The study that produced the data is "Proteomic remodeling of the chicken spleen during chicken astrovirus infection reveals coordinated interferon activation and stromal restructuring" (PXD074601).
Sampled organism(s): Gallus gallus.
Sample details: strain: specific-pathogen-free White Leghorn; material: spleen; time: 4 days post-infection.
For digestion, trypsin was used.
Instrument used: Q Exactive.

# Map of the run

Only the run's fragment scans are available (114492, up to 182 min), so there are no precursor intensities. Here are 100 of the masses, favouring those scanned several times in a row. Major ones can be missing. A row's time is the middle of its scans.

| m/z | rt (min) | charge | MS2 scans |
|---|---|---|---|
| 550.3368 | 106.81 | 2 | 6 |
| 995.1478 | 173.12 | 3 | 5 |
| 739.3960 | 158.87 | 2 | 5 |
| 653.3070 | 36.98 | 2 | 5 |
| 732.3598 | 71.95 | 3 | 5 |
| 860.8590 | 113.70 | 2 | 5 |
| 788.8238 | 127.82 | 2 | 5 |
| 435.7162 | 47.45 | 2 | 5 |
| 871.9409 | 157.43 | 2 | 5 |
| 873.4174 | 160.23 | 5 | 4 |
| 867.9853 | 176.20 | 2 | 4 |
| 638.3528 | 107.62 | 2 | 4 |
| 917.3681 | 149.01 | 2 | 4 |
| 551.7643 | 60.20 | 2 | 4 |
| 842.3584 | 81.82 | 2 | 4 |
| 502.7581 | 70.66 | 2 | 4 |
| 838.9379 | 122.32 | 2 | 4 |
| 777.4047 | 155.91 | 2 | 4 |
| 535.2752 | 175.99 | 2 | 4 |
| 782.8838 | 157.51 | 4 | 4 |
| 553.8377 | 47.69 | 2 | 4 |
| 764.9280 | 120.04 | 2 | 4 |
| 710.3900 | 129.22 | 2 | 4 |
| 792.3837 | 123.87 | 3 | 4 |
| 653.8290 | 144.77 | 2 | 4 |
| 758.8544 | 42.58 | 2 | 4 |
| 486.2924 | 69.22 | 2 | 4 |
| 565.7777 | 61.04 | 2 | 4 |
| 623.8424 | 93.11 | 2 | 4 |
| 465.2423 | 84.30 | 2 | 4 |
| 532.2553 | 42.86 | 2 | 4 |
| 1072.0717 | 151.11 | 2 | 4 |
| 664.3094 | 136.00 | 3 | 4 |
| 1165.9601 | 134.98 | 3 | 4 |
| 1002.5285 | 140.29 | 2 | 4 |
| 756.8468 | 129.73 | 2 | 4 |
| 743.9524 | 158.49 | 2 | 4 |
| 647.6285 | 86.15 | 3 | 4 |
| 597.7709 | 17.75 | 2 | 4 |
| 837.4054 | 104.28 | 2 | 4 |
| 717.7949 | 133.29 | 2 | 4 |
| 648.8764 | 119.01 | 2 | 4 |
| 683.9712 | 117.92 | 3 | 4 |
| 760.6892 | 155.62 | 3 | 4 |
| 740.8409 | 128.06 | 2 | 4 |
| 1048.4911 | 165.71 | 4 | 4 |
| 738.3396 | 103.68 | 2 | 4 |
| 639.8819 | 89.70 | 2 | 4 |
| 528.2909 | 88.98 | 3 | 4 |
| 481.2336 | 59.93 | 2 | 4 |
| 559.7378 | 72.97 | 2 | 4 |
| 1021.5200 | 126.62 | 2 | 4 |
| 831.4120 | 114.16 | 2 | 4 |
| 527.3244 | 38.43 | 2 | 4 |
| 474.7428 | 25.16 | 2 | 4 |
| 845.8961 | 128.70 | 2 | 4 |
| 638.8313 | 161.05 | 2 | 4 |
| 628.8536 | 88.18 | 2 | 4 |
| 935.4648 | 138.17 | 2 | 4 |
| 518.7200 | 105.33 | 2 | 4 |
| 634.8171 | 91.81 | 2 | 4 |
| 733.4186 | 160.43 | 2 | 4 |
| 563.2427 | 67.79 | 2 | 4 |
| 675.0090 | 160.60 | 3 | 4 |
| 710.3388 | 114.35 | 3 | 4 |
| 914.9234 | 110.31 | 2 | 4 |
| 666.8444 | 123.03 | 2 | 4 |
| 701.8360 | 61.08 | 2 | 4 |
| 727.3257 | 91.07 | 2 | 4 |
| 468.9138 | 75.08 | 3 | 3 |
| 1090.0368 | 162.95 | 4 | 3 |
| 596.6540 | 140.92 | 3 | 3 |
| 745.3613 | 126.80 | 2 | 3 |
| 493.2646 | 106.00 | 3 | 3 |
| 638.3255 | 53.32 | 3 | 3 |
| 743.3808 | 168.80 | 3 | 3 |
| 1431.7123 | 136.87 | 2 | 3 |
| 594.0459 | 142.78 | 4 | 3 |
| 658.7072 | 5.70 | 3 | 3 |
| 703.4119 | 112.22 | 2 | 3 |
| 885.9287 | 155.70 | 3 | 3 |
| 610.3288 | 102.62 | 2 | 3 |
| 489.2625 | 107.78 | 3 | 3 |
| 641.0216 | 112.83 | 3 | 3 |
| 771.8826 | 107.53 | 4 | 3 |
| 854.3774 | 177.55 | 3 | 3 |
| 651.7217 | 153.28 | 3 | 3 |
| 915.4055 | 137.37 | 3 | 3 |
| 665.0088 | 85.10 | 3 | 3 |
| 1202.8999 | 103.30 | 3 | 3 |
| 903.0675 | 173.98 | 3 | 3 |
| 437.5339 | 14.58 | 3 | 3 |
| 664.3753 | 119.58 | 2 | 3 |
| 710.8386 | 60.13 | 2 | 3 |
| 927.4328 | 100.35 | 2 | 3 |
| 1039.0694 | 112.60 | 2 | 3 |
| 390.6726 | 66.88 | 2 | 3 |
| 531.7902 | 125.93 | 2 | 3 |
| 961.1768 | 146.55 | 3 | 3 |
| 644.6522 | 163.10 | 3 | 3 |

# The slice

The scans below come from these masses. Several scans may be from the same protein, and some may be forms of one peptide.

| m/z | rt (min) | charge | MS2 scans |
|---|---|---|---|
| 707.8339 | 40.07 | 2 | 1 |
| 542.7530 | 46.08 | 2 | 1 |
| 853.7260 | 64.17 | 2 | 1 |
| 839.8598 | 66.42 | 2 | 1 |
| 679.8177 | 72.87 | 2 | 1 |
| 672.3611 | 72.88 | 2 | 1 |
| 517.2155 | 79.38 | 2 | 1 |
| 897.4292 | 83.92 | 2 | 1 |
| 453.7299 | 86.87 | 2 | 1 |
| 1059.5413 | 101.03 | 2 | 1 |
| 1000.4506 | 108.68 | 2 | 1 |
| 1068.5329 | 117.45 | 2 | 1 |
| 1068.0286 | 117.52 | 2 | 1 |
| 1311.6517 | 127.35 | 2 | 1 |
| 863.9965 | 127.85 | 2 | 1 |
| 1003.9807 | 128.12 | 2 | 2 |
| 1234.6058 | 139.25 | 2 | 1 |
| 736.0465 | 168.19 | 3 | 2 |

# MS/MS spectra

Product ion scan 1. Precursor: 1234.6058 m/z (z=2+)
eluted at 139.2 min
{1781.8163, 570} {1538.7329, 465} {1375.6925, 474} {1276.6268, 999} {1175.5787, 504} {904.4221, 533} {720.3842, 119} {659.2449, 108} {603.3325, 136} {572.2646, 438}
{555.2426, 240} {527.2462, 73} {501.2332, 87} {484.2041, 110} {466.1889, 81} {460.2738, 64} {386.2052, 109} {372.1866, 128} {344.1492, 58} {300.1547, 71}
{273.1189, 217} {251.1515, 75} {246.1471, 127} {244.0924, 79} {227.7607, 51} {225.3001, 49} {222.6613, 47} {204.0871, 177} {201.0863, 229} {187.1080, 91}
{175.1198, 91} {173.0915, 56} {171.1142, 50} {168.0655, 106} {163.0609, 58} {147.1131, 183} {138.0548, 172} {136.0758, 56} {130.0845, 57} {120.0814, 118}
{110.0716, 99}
Assignment: AEVSNAIDQYVTGTIGEDEDLVK isolated at M+2
P(correct): 99%
Runners-up: none
From: Bifunctional purine biosynthesis protein ATIC (ATIC, P31335)
Assignments:
  130.0845 y1-NH3+
  136.0758 Imm-Y
  147.1131 y1+
  171.1142 int(IG)
  173.0915 a2+
  187.1080 int(VS)
  201.0863 b2+
  244.0924 int(DQ)
  273.1189 int(SNA)
  300.1547 b3+
  372.1866 int(VSNA)
  386.2052 int(SNAI)
  484.2041 b5-NH3+
  501.2332 b5+
  555.2426 b6-NH3+
  572.2646 b6+
  603.3325 y5+
  904.4221 y8+
  1175.5787 y11+
  1276.6268 y12+
  1375.6925 y13+
  1538.7329 y14+
  1781.8163 y16+

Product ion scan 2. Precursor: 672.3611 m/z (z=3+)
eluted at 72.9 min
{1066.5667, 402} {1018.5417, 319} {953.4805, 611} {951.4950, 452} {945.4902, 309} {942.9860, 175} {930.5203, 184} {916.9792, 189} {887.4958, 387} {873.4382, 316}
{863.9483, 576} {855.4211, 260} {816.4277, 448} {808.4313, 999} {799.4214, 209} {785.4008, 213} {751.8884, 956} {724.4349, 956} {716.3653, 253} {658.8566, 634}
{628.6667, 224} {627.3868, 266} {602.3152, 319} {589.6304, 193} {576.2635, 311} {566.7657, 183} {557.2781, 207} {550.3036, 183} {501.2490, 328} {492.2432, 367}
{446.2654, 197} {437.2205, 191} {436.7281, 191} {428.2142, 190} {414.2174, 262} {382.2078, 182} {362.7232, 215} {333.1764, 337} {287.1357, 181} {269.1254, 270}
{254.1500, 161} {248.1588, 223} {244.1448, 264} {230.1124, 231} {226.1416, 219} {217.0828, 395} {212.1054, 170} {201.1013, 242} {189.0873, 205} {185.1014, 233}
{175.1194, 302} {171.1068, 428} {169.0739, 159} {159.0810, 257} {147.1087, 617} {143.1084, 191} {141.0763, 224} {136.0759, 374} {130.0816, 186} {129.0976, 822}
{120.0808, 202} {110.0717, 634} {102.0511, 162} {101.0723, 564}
Assignment: LGTQLADLHLHNQQLGEK
P(correct): 99%
Runners-up: none
From: protein-ribulosamine 3-kinase (FN3KRP, R4GG02)
Assignments:
  101.0723 Imm-Q
  110.0717 Imm-H
  254.1500 b3-H2O+
  269.1254 int(GTQ-H2O)
  287.1357 int(GTQ)
  333.1764 y3+
  382.2078 b4-H2O+
  428.2142 int(QLAD)
  446.2654 y4+
  602.3152 y10++
  658.8566 y11++
  716.3653 y12++
  751.8884 y13++
  799.4214 y14-H2O++
  808.4313 y14++
  816.4277 y7+
  863.9483 y15-NH3++
  942.9860 y17-NH3++
  951.4950 y17++
  953.4805 y8+
  1066.5667 y9+

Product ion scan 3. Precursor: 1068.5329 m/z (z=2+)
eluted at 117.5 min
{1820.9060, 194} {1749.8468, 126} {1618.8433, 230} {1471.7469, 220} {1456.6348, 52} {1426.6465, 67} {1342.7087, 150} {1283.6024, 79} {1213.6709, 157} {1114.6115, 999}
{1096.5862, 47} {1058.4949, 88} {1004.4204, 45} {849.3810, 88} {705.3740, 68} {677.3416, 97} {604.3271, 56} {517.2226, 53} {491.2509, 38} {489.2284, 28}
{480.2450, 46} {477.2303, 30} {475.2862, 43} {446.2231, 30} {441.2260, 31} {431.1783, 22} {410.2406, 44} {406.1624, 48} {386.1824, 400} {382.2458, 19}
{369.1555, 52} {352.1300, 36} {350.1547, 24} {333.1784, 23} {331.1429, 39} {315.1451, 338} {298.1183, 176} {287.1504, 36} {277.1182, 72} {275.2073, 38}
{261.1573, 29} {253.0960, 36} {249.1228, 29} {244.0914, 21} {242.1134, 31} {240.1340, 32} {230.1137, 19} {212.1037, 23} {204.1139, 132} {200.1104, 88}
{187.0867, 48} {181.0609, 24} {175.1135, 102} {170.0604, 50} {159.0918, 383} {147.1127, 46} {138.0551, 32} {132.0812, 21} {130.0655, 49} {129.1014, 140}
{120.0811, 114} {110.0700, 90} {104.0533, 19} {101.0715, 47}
Assignment: WQAMFEEVPAQLTEAEKK isolated at M+1
P(correct): 99%
Runners-up: none
From: Bifunctional purine biosynthesis protein ATIC (ATIC, P31335)
Assignments:
  101.0715 Imm-Q
  104.0533 Imm-M
  120.0811 Imm-F
  129.1014 y1-H2O+
  147.1127 y1+
  159.0918 Imm-W
  249.1228 int(FE-CO)
  275.2073 y2+
  277.1182 int(FE)
  287.1504 a2+
  298.1183 b2-NH3+
  315.1451 b2+
  331.1429 int(QAM)
  350.1547 int(AMF)
  369.1555 b3-NH3+
  386.1824 b3+
  406.1624 int(FEE)
  410.2406 int(PAQL)
  431.1783 int(TEAE)
  475.2862 y4+
  489.2284 a4+
  517.2226 b4+
  604.3271 y5+
  705.3740 y6+
  1004.4204 b8-NH3+
  1096.5862 y10-H2O+
  1114.6115 y10+
  1213.6709 y11+
  1342.7087 y12+
  1471.7469 y13+
  1618.8433 y14+
  1749.8468 y15+
  1820.9060 y16+

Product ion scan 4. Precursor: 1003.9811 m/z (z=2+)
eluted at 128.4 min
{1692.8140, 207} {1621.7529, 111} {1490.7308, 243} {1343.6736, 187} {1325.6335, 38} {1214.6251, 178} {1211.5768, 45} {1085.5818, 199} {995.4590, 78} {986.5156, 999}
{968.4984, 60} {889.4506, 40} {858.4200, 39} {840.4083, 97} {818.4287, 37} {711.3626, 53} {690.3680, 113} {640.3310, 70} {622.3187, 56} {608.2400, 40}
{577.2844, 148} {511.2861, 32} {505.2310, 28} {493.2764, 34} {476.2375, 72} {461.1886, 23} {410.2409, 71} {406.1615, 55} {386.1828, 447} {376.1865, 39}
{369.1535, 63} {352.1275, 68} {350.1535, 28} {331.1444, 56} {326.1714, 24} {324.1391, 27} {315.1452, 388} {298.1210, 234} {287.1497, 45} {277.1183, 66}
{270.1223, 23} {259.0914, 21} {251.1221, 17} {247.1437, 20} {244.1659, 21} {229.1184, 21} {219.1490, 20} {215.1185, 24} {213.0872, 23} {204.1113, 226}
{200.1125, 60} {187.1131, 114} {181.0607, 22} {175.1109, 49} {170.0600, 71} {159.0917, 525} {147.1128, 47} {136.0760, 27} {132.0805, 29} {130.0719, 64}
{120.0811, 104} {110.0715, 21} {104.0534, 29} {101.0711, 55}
Assignment: WQAMFEEVPAQLTEAEK
P(correct): 99%
Runners-up: none
From: Bifunctional purine biosynthesis protein ATIC (ATIC, P31335)
Assignments:
  101.0711 Imm-Q
  104.0534 Imm-M
  120.0811 Imm-F
  147.1128 y1+
  159.0917 Imm-W
  229.1184 int(EV)
  259.0914 int(EE)
  277.1183 int(FE)
  287.1497 a2+
  298.1210 b2-NH3+
  315.1452 b2+
  326.1714 int(EVP)
  331.1444 int(QAM)
  350.1535 int(AMF)
  369.1535 b3-NH3+
  386.1828 b3+
  406.1615 int(FEE)
  410.2409 int(PAQL)
  476.2375 y4+
  505.2310 int(FEEV)
  511.2861 int(PAQLT)
  577.2844 y5+
  640.3310 int(PAQLTE)
  690.3680 y6+
  818.4287 y7+
  968.4984 y9-H2O+
  986.5156 y9+
  995.4590 p-NH3++
  1085.5818 y10+
  1214.6251 y11+
  1343.6736 y12+
  1490.7308 y13+
  1692.8140 y15+

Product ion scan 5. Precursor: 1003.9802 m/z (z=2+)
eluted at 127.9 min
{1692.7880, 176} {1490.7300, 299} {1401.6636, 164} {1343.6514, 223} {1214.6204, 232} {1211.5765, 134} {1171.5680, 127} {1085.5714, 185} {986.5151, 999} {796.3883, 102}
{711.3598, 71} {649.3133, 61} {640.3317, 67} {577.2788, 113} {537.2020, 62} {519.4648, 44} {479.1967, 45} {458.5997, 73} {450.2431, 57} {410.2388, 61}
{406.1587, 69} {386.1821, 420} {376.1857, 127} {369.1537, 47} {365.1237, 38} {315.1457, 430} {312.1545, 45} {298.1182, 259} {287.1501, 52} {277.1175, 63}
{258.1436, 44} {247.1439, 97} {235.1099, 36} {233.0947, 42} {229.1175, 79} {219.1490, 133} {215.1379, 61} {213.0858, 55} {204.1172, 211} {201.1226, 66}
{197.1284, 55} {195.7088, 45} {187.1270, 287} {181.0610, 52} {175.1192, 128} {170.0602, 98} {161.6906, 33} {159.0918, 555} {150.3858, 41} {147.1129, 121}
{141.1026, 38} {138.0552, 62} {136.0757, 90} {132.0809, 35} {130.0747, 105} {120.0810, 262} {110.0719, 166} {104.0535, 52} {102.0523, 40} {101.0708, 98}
Same precursor as scan 4. Shared peaks include that scan's y1+, y5+, y9+, y10+, y11+, y12+, y13+ and y15+.
Assignment: WQAMFEEVPAQLTEAEK
P(correct): 99%
Runners-up: none
From: Bifunctional purine biosynthesis protein ATIC (ATIC, P31335)
Assignments:
  101.0708 Imm-Q
  104.0535 Imm-M
  120.0810 Imm-F
  147.1129 y1+
  159.0918 Imm-W
  197.1284 int(VP)
  201.1226 int(EV-CO)
  215.1379 int(LT)
  229.1175 int(EV)
  258.1436 y2-H2O+
  277.1175 int(FE)
  287.1501 a2+
  298.1182 b2-NH3+
  315.1457 b2+
  369.1537 b3-NH3+
  386.1821 b3+
  406.1587 int(FEE)
  410.2388 int(PAQL)
  479.1967 int(AMFE)
  537.2020 int(MFEE)
  577.2788 y5+
  640.3317 int(PAQLTE)
  986.5151 y9+
  1085.5714 y10+
  1214.6204 y11+
  1343.6514 y12+
  1490.7300 y13+
  1692.7880 y15+

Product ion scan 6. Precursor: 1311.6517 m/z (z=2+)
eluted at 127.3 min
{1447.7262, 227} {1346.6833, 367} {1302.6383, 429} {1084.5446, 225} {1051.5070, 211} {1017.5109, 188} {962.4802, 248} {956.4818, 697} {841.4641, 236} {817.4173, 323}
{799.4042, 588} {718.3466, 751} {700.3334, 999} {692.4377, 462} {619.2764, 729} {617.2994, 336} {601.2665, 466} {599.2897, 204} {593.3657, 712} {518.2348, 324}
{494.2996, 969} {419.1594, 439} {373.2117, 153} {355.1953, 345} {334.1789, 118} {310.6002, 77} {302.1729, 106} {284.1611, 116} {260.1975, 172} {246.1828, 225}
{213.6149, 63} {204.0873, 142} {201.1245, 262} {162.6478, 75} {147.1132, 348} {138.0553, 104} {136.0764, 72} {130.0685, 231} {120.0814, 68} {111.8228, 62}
Assignment: RAEVSNAIDQYVTGTIGEDEDLVK
P(correct): 90%
Runners-up: none
From: Bifunctional purine biosynthesis protein ATIC (ATIC, P31335)
Assignments:
  136.0764 Imm-Y
  147.1132 y1+
  246.1828 y2+
  373.2117 int(TGTI)
  841.4641 b8+
  956.4818 b9+
  1017.5109 y9+
  1084.5446 b10+
  1302.6383 p-H2O++
  1346.6833 b12+
  1447.7262 b13+

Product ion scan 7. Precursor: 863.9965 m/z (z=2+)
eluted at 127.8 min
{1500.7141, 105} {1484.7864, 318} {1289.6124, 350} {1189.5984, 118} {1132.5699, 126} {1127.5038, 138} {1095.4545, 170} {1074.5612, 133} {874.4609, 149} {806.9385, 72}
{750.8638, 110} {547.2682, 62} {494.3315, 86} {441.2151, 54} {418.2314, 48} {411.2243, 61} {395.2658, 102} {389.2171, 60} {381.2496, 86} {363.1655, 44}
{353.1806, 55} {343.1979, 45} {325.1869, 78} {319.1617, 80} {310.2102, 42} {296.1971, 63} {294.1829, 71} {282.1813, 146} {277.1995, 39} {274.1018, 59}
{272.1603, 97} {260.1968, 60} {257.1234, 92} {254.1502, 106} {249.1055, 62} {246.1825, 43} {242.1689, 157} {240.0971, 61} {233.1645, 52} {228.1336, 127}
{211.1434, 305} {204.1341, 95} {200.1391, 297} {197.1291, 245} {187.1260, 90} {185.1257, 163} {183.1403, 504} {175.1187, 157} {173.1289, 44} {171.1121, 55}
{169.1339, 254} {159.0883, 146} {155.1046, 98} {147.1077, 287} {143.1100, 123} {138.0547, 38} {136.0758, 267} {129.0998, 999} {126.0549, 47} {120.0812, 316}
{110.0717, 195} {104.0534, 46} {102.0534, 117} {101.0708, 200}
Assignment: unknown

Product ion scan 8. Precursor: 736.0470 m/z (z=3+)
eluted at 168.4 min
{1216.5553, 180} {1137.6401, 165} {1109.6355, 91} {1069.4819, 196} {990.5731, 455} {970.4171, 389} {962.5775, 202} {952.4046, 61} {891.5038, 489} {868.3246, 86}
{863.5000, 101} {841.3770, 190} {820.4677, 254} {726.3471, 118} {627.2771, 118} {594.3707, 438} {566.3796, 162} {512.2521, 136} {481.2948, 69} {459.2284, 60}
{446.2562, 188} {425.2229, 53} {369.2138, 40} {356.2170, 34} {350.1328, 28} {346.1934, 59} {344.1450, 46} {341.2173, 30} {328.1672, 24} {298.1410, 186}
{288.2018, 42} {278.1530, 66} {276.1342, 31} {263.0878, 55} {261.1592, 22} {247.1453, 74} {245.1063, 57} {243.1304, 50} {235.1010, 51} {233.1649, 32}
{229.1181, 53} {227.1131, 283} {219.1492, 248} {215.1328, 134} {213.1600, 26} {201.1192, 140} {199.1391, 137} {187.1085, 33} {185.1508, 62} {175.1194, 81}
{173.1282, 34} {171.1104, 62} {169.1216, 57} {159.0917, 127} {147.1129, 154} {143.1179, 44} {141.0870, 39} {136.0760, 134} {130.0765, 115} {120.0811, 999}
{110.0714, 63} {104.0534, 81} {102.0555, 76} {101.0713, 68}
Assignment: RGPLGIPEAVFVEDVDSFMK
P(correct): 99%
Runners-up: none
From: Prefoldin subunit 3 (PICALML, A0A8V0YM65)
Assignments:
  102.0555 Imm-E
  104.0534 Imm-M
  120.0811 Imm-F
  147.1129 y1+
  219.1492 int(VF-CO)
  229.1181 int(VE)
  247.1453 int(VF)
  278.1530 y2+
  298.1410 int(PEA)
  344.1450 int(VED)
  350.1328 int(DSF)
  425.2229 y3+
  446.2562 b9++
  512.2521 y4+
  566.3796 a6+
  594.3707 b6+
  627.2771 y5+
  726.3471 y6+
  820.4677 b8+
  841.3770 y7+
  891.5038 b9+
  952.4046 y8-H2O+
  962.5775 a10+
  970.4171 y8+
  990.5731 b10+
  1069.4819 y9+
  1137.6401 b11+
  1216.5553 y10+

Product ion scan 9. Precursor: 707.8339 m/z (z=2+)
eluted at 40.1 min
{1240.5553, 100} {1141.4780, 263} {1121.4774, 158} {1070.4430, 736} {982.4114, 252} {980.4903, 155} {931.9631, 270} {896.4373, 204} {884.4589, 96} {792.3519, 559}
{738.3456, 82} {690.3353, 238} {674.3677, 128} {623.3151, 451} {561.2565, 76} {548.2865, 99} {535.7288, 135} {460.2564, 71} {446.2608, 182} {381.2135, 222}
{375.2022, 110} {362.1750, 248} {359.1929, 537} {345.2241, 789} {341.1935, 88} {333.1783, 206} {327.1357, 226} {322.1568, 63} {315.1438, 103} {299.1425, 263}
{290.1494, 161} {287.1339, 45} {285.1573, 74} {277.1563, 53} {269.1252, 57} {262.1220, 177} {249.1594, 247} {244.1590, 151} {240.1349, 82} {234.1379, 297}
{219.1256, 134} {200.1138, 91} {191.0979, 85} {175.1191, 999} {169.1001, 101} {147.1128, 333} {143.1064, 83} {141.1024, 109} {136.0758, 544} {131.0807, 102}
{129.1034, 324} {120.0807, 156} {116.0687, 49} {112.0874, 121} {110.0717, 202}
Assignment: LYRDEDYDAVR
P(correct): 99%
Runners-up: none
From: N-acetyltransferase 8B (putative,/pseudo (NAT8B, A0A8V0Z1K2)
Assignments:
  112.0874 Imm-R-NH3
  136.0758 Imm-Y
  175.1191 y1+
  249.1594 a2+
  277.1563 b2+
  345.2241 y3+
  460.2564 y4+
  535.7288 b8++
  548.2865 b4+
  623.3151 y5+
  738.3456 y6+
  792.3519 b6+
  982.4114 y8+
  1070.4430 b8+
  1121.4774 y9-NH3+
  1141.4780 b9+
  1240.5553 b10+

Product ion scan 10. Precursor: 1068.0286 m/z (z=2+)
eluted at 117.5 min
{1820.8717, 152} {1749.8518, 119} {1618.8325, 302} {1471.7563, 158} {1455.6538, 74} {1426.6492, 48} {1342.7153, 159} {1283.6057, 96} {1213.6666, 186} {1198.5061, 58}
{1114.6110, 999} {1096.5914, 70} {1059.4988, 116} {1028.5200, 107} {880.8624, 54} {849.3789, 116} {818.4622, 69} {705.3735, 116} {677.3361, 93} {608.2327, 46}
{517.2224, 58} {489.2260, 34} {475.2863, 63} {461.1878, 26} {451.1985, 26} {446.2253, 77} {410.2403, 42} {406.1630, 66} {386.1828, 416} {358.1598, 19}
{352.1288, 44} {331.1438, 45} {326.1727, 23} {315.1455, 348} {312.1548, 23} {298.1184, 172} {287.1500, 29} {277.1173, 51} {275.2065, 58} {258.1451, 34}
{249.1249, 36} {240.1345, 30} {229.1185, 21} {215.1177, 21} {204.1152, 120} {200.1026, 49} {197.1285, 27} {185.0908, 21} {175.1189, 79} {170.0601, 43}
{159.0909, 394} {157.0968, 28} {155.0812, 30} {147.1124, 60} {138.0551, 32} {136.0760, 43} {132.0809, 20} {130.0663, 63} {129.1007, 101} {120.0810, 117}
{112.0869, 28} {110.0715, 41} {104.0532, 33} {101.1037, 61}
Compared with scan 4, the neutral mass is about 128.10 Da heavier. Shared peaks include that scan's b2+, b3+ and y1+. Moved by the same mass: scan 4's y5+ to 705.3735 (y6+ here), y6+ to 818.4622 (y7+ here), y9+ to 1114.6110 (y10+ here), y10+ to 1213.6666 (y11+ here), y11+ to 1342.7153 (y12+ here).
Assignment: WQAMFEEVPAQLTEAEKK
P(correct): 99%
Runners-up: none
From: Bifunctional purine biosynthesis protein ATIC (ATIC, P31335)
Assignments:
  104.0532 Imm-M
  120.0810 Imm-F
  129.1007 y1-H2O+
  147.1124 y1+
  159.0909 Imm-W
  197.1285 int(VP)
  200.1026 int(QA)
  229.1185 int(EV)
  240.1345 int(EK-H2O)
  249.1249 int(FE-CO)
  258.1451 int(EK)
  275.2065 y2+
  277.1173 int(FE)
  287.1500 a2+
  298.1184 b2-NH3+
  315.1455 b2+
  326.1727 int(EVP)
  331.1438 int(QAM)
  358.1598 int(EEV)
  386.1828 b3+
  406.1630 int(FEE)
  410.2403 int(PAQL)
  475.2863 y4+
  489.2260 a4+
  517.2224 b4+
  705.3735 y6+
  818.4622 y7+
  1059.4988 p-NH3++
  1096.5914 y10-H2O+
  1114.6110 y10+
  1213.6666 y11+
  1342.7153 y12+
  1471.7563 y13+
  1618.8325 y14+
  1749.8518 y15+

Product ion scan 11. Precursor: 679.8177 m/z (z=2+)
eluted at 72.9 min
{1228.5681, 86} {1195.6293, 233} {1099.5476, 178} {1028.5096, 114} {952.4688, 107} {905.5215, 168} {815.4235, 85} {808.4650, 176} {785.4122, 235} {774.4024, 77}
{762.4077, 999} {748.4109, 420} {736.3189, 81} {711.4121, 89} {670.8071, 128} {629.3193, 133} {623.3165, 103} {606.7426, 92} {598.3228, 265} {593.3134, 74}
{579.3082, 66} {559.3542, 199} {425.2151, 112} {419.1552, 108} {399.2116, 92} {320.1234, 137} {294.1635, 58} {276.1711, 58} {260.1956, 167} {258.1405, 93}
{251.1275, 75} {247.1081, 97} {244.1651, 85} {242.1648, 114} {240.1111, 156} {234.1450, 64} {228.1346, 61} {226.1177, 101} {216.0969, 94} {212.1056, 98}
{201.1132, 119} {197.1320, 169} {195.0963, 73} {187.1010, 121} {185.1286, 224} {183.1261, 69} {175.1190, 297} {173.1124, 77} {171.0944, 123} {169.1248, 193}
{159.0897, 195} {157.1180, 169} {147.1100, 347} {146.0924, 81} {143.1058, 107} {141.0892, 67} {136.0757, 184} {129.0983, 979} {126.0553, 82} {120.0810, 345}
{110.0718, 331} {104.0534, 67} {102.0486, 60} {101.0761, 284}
Assignment: not identified

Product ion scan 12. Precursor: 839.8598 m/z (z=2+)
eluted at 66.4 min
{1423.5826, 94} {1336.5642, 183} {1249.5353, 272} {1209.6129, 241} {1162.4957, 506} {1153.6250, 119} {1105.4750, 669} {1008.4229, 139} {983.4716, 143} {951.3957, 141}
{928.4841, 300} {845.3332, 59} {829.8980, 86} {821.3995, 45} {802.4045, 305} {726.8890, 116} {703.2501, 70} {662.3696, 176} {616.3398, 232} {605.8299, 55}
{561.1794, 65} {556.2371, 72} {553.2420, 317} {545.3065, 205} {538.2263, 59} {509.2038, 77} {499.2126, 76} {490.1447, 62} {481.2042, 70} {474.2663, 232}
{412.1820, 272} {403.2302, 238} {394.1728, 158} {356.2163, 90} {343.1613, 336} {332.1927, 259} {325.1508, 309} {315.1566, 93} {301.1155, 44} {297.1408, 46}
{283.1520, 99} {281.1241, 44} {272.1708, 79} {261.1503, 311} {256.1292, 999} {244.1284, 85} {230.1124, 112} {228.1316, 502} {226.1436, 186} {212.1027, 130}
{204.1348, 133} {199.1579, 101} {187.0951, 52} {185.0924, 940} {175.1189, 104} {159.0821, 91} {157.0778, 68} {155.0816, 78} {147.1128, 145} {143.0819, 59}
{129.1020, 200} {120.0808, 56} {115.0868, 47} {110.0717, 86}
Assignment: (+42.01)-AAASSSGPGC(+45.99)GEAAAAAGGK
P(correct): 99%
Runners-up: none
From: Prefoldin subunit 3 (PICALML, A0A8V0YM65)
Assignments:
  115.0868 int(AA-CO)
  129.1020 y1-H2O+
  143.0819 int(AA)
  147.1128 y1+
  155.0816 int(GP)
  185.0924 b2+
  204.1348 y2+
  212.1027 int(GPG)
  228.1316 a3+
  230.1124 int(AAS)
  244.1284 y3-NH3+
  256.1292 b3+
  325.1508 b4-H2O+
  332.1927 y4+
  343.1613 b4+
  403.2302 y5+
  412.1820 b5-H2O+
  474.2663 y6+
  490.1447 int(PGC(+45.99)GE)
  499.2126 b6-H2O+
  545.3065 y7+
  553.2420 y13++
  556.2371 b7-H2O+
  561.1794 int(PGC(+45.99)GEA)
  616.3398 y8+
  802.4045 y10+
  951.3957 y11+
  1008.4229 y12+
  1105.4750 y13+
  1162.4957 y14+
  1249.5353 y15+
  1336.5642 y16+
  1423.5826 y17+

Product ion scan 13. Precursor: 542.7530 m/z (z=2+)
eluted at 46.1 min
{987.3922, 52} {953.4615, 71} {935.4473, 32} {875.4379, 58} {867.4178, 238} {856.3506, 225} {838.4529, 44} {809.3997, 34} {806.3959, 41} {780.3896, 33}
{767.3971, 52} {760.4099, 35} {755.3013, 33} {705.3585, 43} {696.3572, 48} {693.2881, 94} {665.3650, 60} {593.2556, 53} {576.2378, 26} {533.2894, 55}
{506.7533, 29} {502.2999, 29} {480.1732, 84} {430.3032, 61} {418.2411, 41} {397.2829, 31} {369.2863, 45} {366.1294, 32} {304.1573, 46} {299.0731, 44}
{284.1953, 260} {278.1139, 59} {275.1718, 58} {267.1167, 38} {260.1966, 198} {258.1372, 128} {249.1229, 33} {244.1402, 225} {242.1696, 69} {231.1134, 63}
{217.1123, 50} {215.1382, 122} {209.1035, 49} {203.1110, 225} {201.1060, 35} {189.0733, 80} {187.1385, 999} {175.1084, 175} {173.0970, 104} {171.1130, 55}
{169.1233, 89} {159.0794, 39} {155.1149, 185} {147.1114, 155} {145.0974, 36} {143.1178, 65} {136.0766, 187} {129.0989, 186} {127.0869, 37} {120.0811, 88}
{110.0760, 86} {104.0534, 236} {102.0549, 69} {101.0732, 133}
Assignment: MGEAYSEIGK
P(correct): 90%
Runners-up: none
From: T-cell surface glycoprotein CD3 zeta chain (CD247, A0A8V0XWA6)
Assignments:
  102.0549 Imm-E
  104.0534 Imm-M
  136.0766 Imm-Y
  147.1114 y1+
  533.2894 y5+
  696.3572 y6+
  767.3971 y7+
  935.4473 y9-H2O+
  953.4615 y9+

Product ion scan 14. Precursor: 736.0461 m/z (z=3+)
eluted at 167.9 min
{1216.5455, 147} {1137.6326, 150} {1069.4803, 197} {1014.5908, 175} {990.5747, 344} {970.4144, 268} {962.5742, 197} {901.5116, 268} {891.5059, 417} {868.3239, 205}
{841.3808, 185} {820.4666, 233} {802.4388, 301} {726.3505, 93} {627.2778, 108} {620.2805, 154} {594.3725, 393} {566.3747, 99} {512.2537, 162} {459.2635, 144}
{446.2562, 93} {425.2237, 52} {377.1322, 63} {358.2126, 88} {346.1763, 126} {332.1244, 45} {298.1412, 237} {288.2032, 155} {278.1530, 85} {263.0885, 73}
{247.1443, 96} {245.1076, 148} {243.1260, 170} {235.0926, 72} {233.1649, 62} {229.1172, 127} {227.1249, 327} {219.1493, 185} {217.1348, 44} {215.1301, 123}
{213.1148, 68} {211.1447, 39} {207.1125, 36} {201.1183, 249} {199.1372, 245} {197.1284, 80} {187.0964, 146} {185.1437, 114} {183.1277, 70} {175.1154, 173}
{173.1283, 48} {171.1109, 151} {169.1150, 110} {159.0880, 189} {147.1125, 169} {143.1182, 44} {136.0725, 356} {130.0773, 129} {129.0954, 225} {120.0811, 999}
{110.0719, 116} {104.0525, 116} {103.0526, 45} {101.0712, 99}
The same precursor as scan 8. Shared peaks include that scan's y3+, y4+, y5+, y6+, y7+, y8+, y9+ and y10+.
Assignment: RGPLGIPEAVFVEDVDSFMK
P(correct): 99%
Runners-up: none
From: Prefoldin subunit 3 (PICALML, A0A8V0YM65)
Assignments:
  104.0525 Imm-M
  120.0811 Imm-F
  143.1182 int(LG-CO)
  147.1125 y1+
  171.1109 int(LG)
  211.1447 int(PL)
  213.1148 y3++
  219.1493 int(VF-CO)
  229.1172 int(VE)
  247.1443 int(VF)
  278.1530 y2+
  298.1412 int(PEA)
  425.2237 y3+
  446.2562 b9++
  512.2537 y4+
  566.3747 a6+
  594.3725 b6+
  627.2778 y5+
  726.3505 y6+
  820.4666 b8+
  841.3808 y7+
  891.5059 b9+
  962.5742 a10+
  970.4144 y8+
  990.5747 b10+
  1069.4803 y9+
  1137.6326 b11+
  1216.5455 y10+

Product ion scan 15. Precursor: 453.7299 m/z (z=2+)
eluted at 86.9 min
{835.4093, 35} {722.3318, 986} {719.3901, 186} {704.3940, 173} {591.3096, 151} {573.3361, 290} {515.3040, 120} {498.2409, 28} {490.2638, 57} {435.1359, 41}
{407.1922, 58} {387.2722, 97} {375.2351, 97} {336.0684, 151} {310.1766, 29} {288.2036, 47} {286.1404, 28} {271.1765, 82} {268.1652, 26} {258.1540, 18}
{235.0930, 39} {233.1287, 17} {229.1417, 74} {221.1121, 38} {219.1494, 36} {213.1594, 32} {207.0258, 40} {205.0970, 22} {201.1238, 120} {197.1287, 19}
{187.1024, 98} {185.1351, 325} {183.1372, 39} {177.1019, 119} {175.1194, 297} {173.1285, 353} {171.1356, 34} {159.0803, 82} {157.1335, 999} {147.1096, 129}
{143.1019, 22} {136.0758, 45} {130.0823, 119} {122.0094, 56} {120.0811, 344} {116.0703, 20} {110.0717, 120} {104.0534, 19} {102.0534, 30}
Assignment: ALC(+45.99)GEVLR
P(correct): 99%
Runners-up: none
From: N-acetyltransferase 8B (putative,/pseudo (NAT8B, A0A8V0Z1K2)
Assignments:
  157.1335 a2+
  175.1194 y1+
  207.0258 int(C(+45.99)G)
  213.1594 int(VL)
  271.1765 y2-NH3+
  286.1404 int(GEV)
  288.2036 y2+
  336.0684 int(C(+45.99)GE)
  387.2722 y3+
  435.1359 int(C(+45.99)GEV)
  573.3361 y5+
  722.3318 y6+
Likely co-fragmented peptide: SLLTDLSR/2 at m/z 452.76, with b2+ 201.1238, y3+ 375.2351, y4+ 490.2638, y5+ 591.3096, y6+ 704.3940

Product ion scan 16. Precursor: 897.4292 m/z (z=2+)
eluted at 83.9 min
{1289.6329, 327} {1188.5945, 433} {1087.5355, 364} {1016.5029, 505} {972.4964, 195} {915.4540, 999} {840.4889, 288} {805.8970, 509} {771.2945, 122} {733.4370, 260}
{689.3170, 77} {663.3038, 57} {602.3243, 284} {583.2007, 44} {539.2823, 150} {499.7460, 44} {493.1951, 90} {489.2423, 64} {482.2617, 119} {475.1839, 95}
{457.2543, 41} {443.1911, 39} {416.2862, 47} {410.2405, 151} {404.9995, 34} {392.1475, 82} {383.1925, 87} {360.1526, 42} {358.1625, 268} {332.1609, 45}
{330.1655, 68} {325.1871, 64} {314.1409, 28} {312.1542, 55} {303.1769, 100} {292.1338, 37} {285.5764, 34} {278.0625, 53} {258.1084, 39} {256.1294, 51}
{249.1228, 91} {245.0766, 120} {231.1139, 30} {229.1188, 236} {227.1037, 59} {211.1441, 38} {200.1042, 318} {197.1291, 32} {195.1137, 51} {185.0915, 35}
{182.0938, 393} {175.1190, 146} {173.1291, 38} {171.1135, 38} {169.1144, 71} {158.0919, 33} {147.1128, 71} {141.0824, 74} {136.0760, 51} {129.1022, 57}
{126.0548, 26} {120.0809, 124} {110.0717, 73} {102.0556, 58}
Assignment: IDEFTTATPTDLGEAGR
P(correct): 99%
Runners-up: none
From: Wings apart-like protein homolog (WAPL, A0A8V0Y6K3)
Assignments:
  102.0556 Imm-E
  120.0809 Imm-F
  158.0919 y1-NH3+
  171.1135 int(LG)
  175.1190 y1+
  229.1188 b2+
  231.1139 int(FT-H2O)
  245.0766 int(DE)
  249.1228 int(FT)
  258.1084 int(GEA)
  303.1769 y3+
  330.1655 a3+
  358.1625 b3+
  392.1475 int(DEF)
  489.2423 y5+
  493.1951 int(DEFT)
  499.7460 y10-H2O++
  602.3243 y6+
  689.3170 b6-H2O+
  915.4540 y9+
  1016.5029 y10+
  1087.5355 y11+
  1188.5945 y12+
  1289.6329 y13+

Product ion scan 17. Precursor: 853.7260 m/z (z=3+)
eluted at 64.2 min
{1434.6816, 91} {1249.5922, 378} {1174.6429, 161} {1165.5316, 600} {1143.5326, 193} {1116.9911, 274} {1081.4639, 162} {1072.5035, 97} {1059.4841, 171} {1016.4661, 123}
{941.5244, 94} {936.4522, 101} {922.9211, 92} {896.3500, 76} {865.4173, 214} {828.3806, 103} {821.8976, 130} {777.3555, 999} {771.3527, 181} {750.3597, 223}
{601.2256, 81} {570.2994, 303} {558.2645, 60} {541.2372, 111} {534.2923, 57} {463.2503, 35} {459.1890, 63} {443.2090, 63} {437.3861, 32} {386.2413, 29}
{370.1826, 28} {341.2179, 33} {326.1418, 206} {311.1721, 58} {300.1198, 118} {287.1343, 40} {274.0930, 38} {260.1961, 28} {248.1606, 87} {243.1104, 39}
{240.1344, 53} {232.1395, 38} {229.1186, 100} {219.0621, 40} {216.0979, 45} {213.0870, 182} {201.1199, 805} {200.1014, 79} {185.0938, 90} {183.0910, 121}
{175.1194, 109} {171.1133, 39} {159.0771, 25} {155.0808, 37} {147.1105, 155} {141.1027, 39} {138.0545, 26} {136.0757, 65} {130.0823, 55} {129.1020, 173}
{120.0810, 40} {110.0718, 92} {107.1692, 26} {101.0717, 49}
Assignment: DLPDSWDSHAGKPTDSVSEASQTK isolated at M+1
P(correct): 99%
Runners-up: none
From: Wings apart-like protein homolog (WAPL, A0A8V0Y6K3)
Assignments:
  101.0717 Imm-Q
  110.0718 Imm-H
  129.1020 y1-H2O+
  147.1105 y1+
  159.0771 int(AS)
  201.1199 a2+
  213.0870 int(PD)
  216.0979 int(SQ)
  229.1186 b2+
  248.1606 y2+
  287.1343 int(ASQ)
  300.1198 int(PDS)
  463.2503 y4+
  534.2923 y5+
  601.2256 int(PDSWD)
  750.3597 y7+
  777.3555 y22+++
  821.8976 y16++
  865.4173 y17++
  922.9211 y18++
  936.4522 y9+
  1059.4841 y20++
  1116.9911 y21++
  1165.5316 y22++
  1249.5922 y12+
  1434.6816 y14+

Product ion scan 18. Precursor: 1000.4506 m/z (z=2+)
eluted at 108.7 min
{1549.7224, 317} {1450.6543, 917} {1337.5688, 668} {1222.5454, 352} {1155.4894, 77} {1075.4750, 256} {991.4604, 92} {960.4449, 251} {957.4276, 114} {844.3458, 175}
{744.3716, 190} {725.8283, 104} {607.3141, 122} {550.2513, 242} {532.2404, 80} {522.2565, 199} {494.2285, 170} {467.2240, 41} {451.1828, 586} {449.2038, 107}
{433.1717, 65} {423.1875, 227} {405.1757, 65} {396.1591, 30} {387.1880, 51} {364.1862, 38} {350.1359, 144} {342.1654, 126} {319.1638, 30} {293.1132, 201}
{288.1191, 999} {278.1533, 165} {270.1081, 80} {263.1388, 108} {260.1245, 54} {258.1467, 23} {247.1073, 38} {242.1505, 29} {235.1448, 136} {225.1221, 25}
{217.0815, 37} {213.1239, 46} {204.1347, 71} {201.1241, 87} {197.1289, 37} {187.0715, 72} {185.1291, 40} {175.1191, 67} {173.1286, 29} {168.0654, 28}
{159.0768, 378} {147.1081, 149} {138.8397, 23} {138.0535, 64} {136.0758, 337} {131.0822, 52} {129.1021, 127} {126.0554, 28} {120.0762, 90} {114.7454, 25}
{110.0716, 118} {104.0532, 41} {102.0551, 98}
Assignment: TGEYVLDFDSEHLSEMK
P(correct): 99%
Runners-up: none
From: Wings apart-like protein homolog (WAPL, A0A8V0Y6K3)
Assignments:
  102.0551 Imm-E
  104.0532 Imm-M
  110.0716 Imm-H
  129.1021 y1-H2O+
  131.0822 a2+
  136.0758 Imm-Y
  159.0768 b2+
  173.1286 int(LS-CO)
  187.0715 int(GE)
  201.1241 int(LS)
  217.0815 int(SE)
  235.1448 int(YV-CO)
  260.1245 a3+
  263.1388 int(YV)
  270.1081 b3-H2O+
  278.1533 y2+
  288.1191 b3+
  293.1132 int(EY)
  350.1359 int(GEY)
  423.1875 a4+
  433.1717 b4-H2O+
  449.2038 int(GEYV)
  451.1828 b4+
  467.2240 int(SEHL)
  494.2285 y4+
  522.2565 a5+
  532.2404 b5-H2O+
  550.2513 b5+
  607.3141 y5+
  725.8283 y12++
  744.3716 y6+
  960.4449 y8+
  1075.4750 y9+
  1222.5454 y10+
  1337.5688 y11+
  1450.6543 y12+
  1549.7224 y13+

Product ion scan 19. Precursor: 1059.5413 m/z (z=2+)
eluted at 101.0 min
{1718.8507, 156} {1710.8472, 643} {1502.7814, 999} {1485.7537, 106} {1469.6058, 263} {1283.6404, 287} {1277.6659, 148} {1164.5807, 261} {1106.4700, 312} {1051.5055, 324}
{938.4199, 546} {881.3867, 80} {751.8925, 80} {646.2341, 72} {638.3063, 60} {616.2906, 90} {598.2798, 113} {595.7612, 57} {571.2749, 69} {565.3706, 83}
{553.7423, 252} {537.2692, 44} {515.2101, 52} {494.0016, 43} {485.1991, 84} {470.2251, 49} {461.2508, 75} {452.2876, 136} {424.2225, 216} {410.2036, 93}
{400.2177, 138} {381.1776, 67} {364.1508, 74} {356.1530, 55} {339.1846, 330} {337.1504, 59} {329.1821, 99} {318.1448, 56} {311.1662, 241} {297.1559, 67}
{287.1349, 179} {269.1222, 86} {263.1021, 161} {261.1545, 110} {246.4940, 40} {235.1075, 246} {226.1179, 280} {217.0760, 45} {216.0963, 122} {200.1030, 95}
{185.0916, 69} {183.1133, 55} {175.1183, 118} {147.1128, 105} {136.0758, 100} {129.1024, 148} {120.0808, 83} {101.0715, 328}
Assignment: LSQASEPQLLLGQDDVYNK
P(correct): 99%
Runners-up: none
From: T-cell surface glycoprotein CD3 zeta chain (CD247, A0A8V0XWA6)
Assignments:
  101.0715 Imm-Q
  129.1024 y1-H2O+
  136.0758 Imm-Y
  147.1128 y1+
  183.1133 b2-H2O+
  200.1030 int(QA)
  216.0963 int(SQ)
  226.1179 int(PQ)
  261.1545 y2+
  269.1222 int(SQA-H2O)
  287.1349 int(SQA)
  311.1662 b3-H2O+
  329.1821 b3+
  400.2177 b4+
  424.2225 y3+
  452.2876 int(PQLL)
  470.2251 b5-NH3+
  565.3706 int(PQLLL)
  598.2798 b6-H2O+
  616.2906 b6+
  638.3063 y5+
  751.8925 y13++
  881.3867 y7+
  938.4199 y8+
  1051.5055 y9+
  1164.5807 y10+
  1277.6659 y11+
  1485.7537 y13-NH3+
  1502.7814 y13+
  1718.8507 y15+

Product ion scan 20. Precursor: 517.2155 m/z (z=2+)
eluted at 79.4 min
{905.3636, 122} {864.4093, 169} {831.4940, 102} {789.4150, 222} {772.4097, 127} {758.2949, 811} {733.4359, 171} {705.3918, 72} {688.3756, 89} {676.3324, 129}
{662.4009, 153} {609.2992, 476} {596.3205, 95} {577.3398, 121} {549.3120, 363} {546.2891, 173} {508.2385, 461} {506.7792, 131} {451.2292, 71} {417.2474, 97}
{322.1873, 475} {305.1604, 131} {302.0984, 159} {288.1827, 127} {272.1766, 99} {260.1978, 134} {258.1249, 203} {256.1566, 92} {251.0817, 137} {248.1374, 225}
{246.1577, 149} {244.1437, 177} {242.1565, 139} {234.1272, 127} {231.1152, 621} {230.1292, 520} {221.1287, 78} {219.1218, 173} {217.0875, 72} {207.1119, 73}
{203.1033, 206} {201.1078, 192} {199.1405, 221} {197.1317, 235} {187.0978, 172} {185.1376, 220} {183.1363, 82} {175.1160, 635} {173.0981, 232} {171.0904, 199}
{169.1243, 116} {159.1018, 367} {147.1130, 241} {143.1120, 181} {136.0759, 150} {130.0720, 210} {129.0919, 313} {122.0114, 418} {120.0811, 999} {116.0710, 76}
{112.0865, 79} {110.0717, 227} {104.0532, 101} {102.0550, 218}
Assignment: QFC(+45.99)TGEFR
P(correct): 99%
Runners-up: none
From: Peptidyl-prolyl cis-trans isomerase (PPIH, A0A8V0Z1Z7)
Assignments:
  102.0550 Imm-E
  112.0865 Imm-R-NH3
  120.0811 Imm-F
  175.1160 y1+
  248.1374 a2+
  258.1249 b2-H2O+
  305.1604 y2-NH3+
  322.1873 y2+
  451.2292 y3+
  609.2992 y5+
  758.2949 y6+
  905.3636 y7+

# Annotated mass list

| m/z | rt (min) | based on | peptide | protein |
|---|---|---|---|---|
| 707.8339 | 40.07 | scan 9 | LYRDEDYDAVR | NAT8B |
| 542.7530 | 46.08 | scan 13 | MGEAYSEIGK | CD247 |
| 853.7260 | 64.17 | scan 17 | DLPDSWDSHAGKPTDSVSEASQTK isolated at M+1 | WAPL |
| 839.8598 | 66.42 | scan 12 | (+42.01)-AAASSSGPGC(+45.99)GEAAAAAGGK | PICALML |
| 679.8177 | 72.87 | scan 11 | no label | - |
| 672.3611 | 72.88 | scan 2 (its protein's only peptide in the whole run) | LGTQLADLHLHNQQLGEK | FN3KRP (rests on one peptide) |
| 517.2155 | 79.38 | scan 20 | QFC(+45.99)TGEFR | PPIH |
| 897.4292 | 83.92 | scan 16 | IDEFTTATPTDLGEAGR | WAPL |
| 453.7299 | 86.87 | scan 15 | ALC(+45.99)GEVLR | NAT8B |
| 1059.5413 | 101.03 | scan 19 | LSQASEPQLLLGQDDVYNK | CD247 |
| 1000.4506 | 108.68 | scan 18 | TGEYVLDFDSEHLSEMK | WAPL |
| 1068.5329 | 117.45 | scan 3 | WQAMFEEVPAQLTEAEKK isolated at M+1 | ATIC |
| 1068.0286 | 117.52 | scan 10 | WQAMFEEVPAQLTEAEKK | ATIC |
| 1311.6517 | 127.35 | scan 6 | RAEVSNAIDQYVTGTIGEDEDLVK | ATIC |
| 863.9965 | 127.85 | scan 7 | no label | - |
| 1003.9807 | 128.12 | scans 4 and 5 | WQAMFEEVPAQLTEAEK | ATIC |
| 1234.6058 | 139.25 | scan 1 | AEVSNAIDQYVTGTIGEDEDLVK isolated at M+2 | ATIC |
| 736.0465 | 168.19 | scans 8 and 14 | RGPLGIPEAVFVEDVDSFMK | PICALML |

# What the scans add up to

- Scans 1, 3, 4, 5, 6 and 10: 4 peptides of Bifunctional purine biosynthesis protein ATIC (ATIC, P31335). These scans cover residues 485-526 of its 593 residues.
- Scans 8, 12 and 14: 2 peptides of Prefoldin subunit 3 (PICALML, A0A8V0YM65). These scans cover residues 2-41 of its 193 residues.
- Scans 9 and 15: 2 peptides of N-acetyltransferase 8B (putative,/pseudo (NAT8B, A0A8V0Z1K2). These scans cover residues 209-219 and 357-364 of its 424 residues.
- Scans 13 and 19: 2 peptides of T-cell surface glycoprotein CD3 zeta chain (CD247, A0A8V0XWA6). These scans cover residues 107-125 and 171-180 of its 218 residues.
- Scans 16, 17 and 18: 3 peptides of Wings apart-like protein homolog (WAPL, A0A8V0Y6K3). These scans cover residues 261-284, 303-319 and 437-453 of its 1249 residues.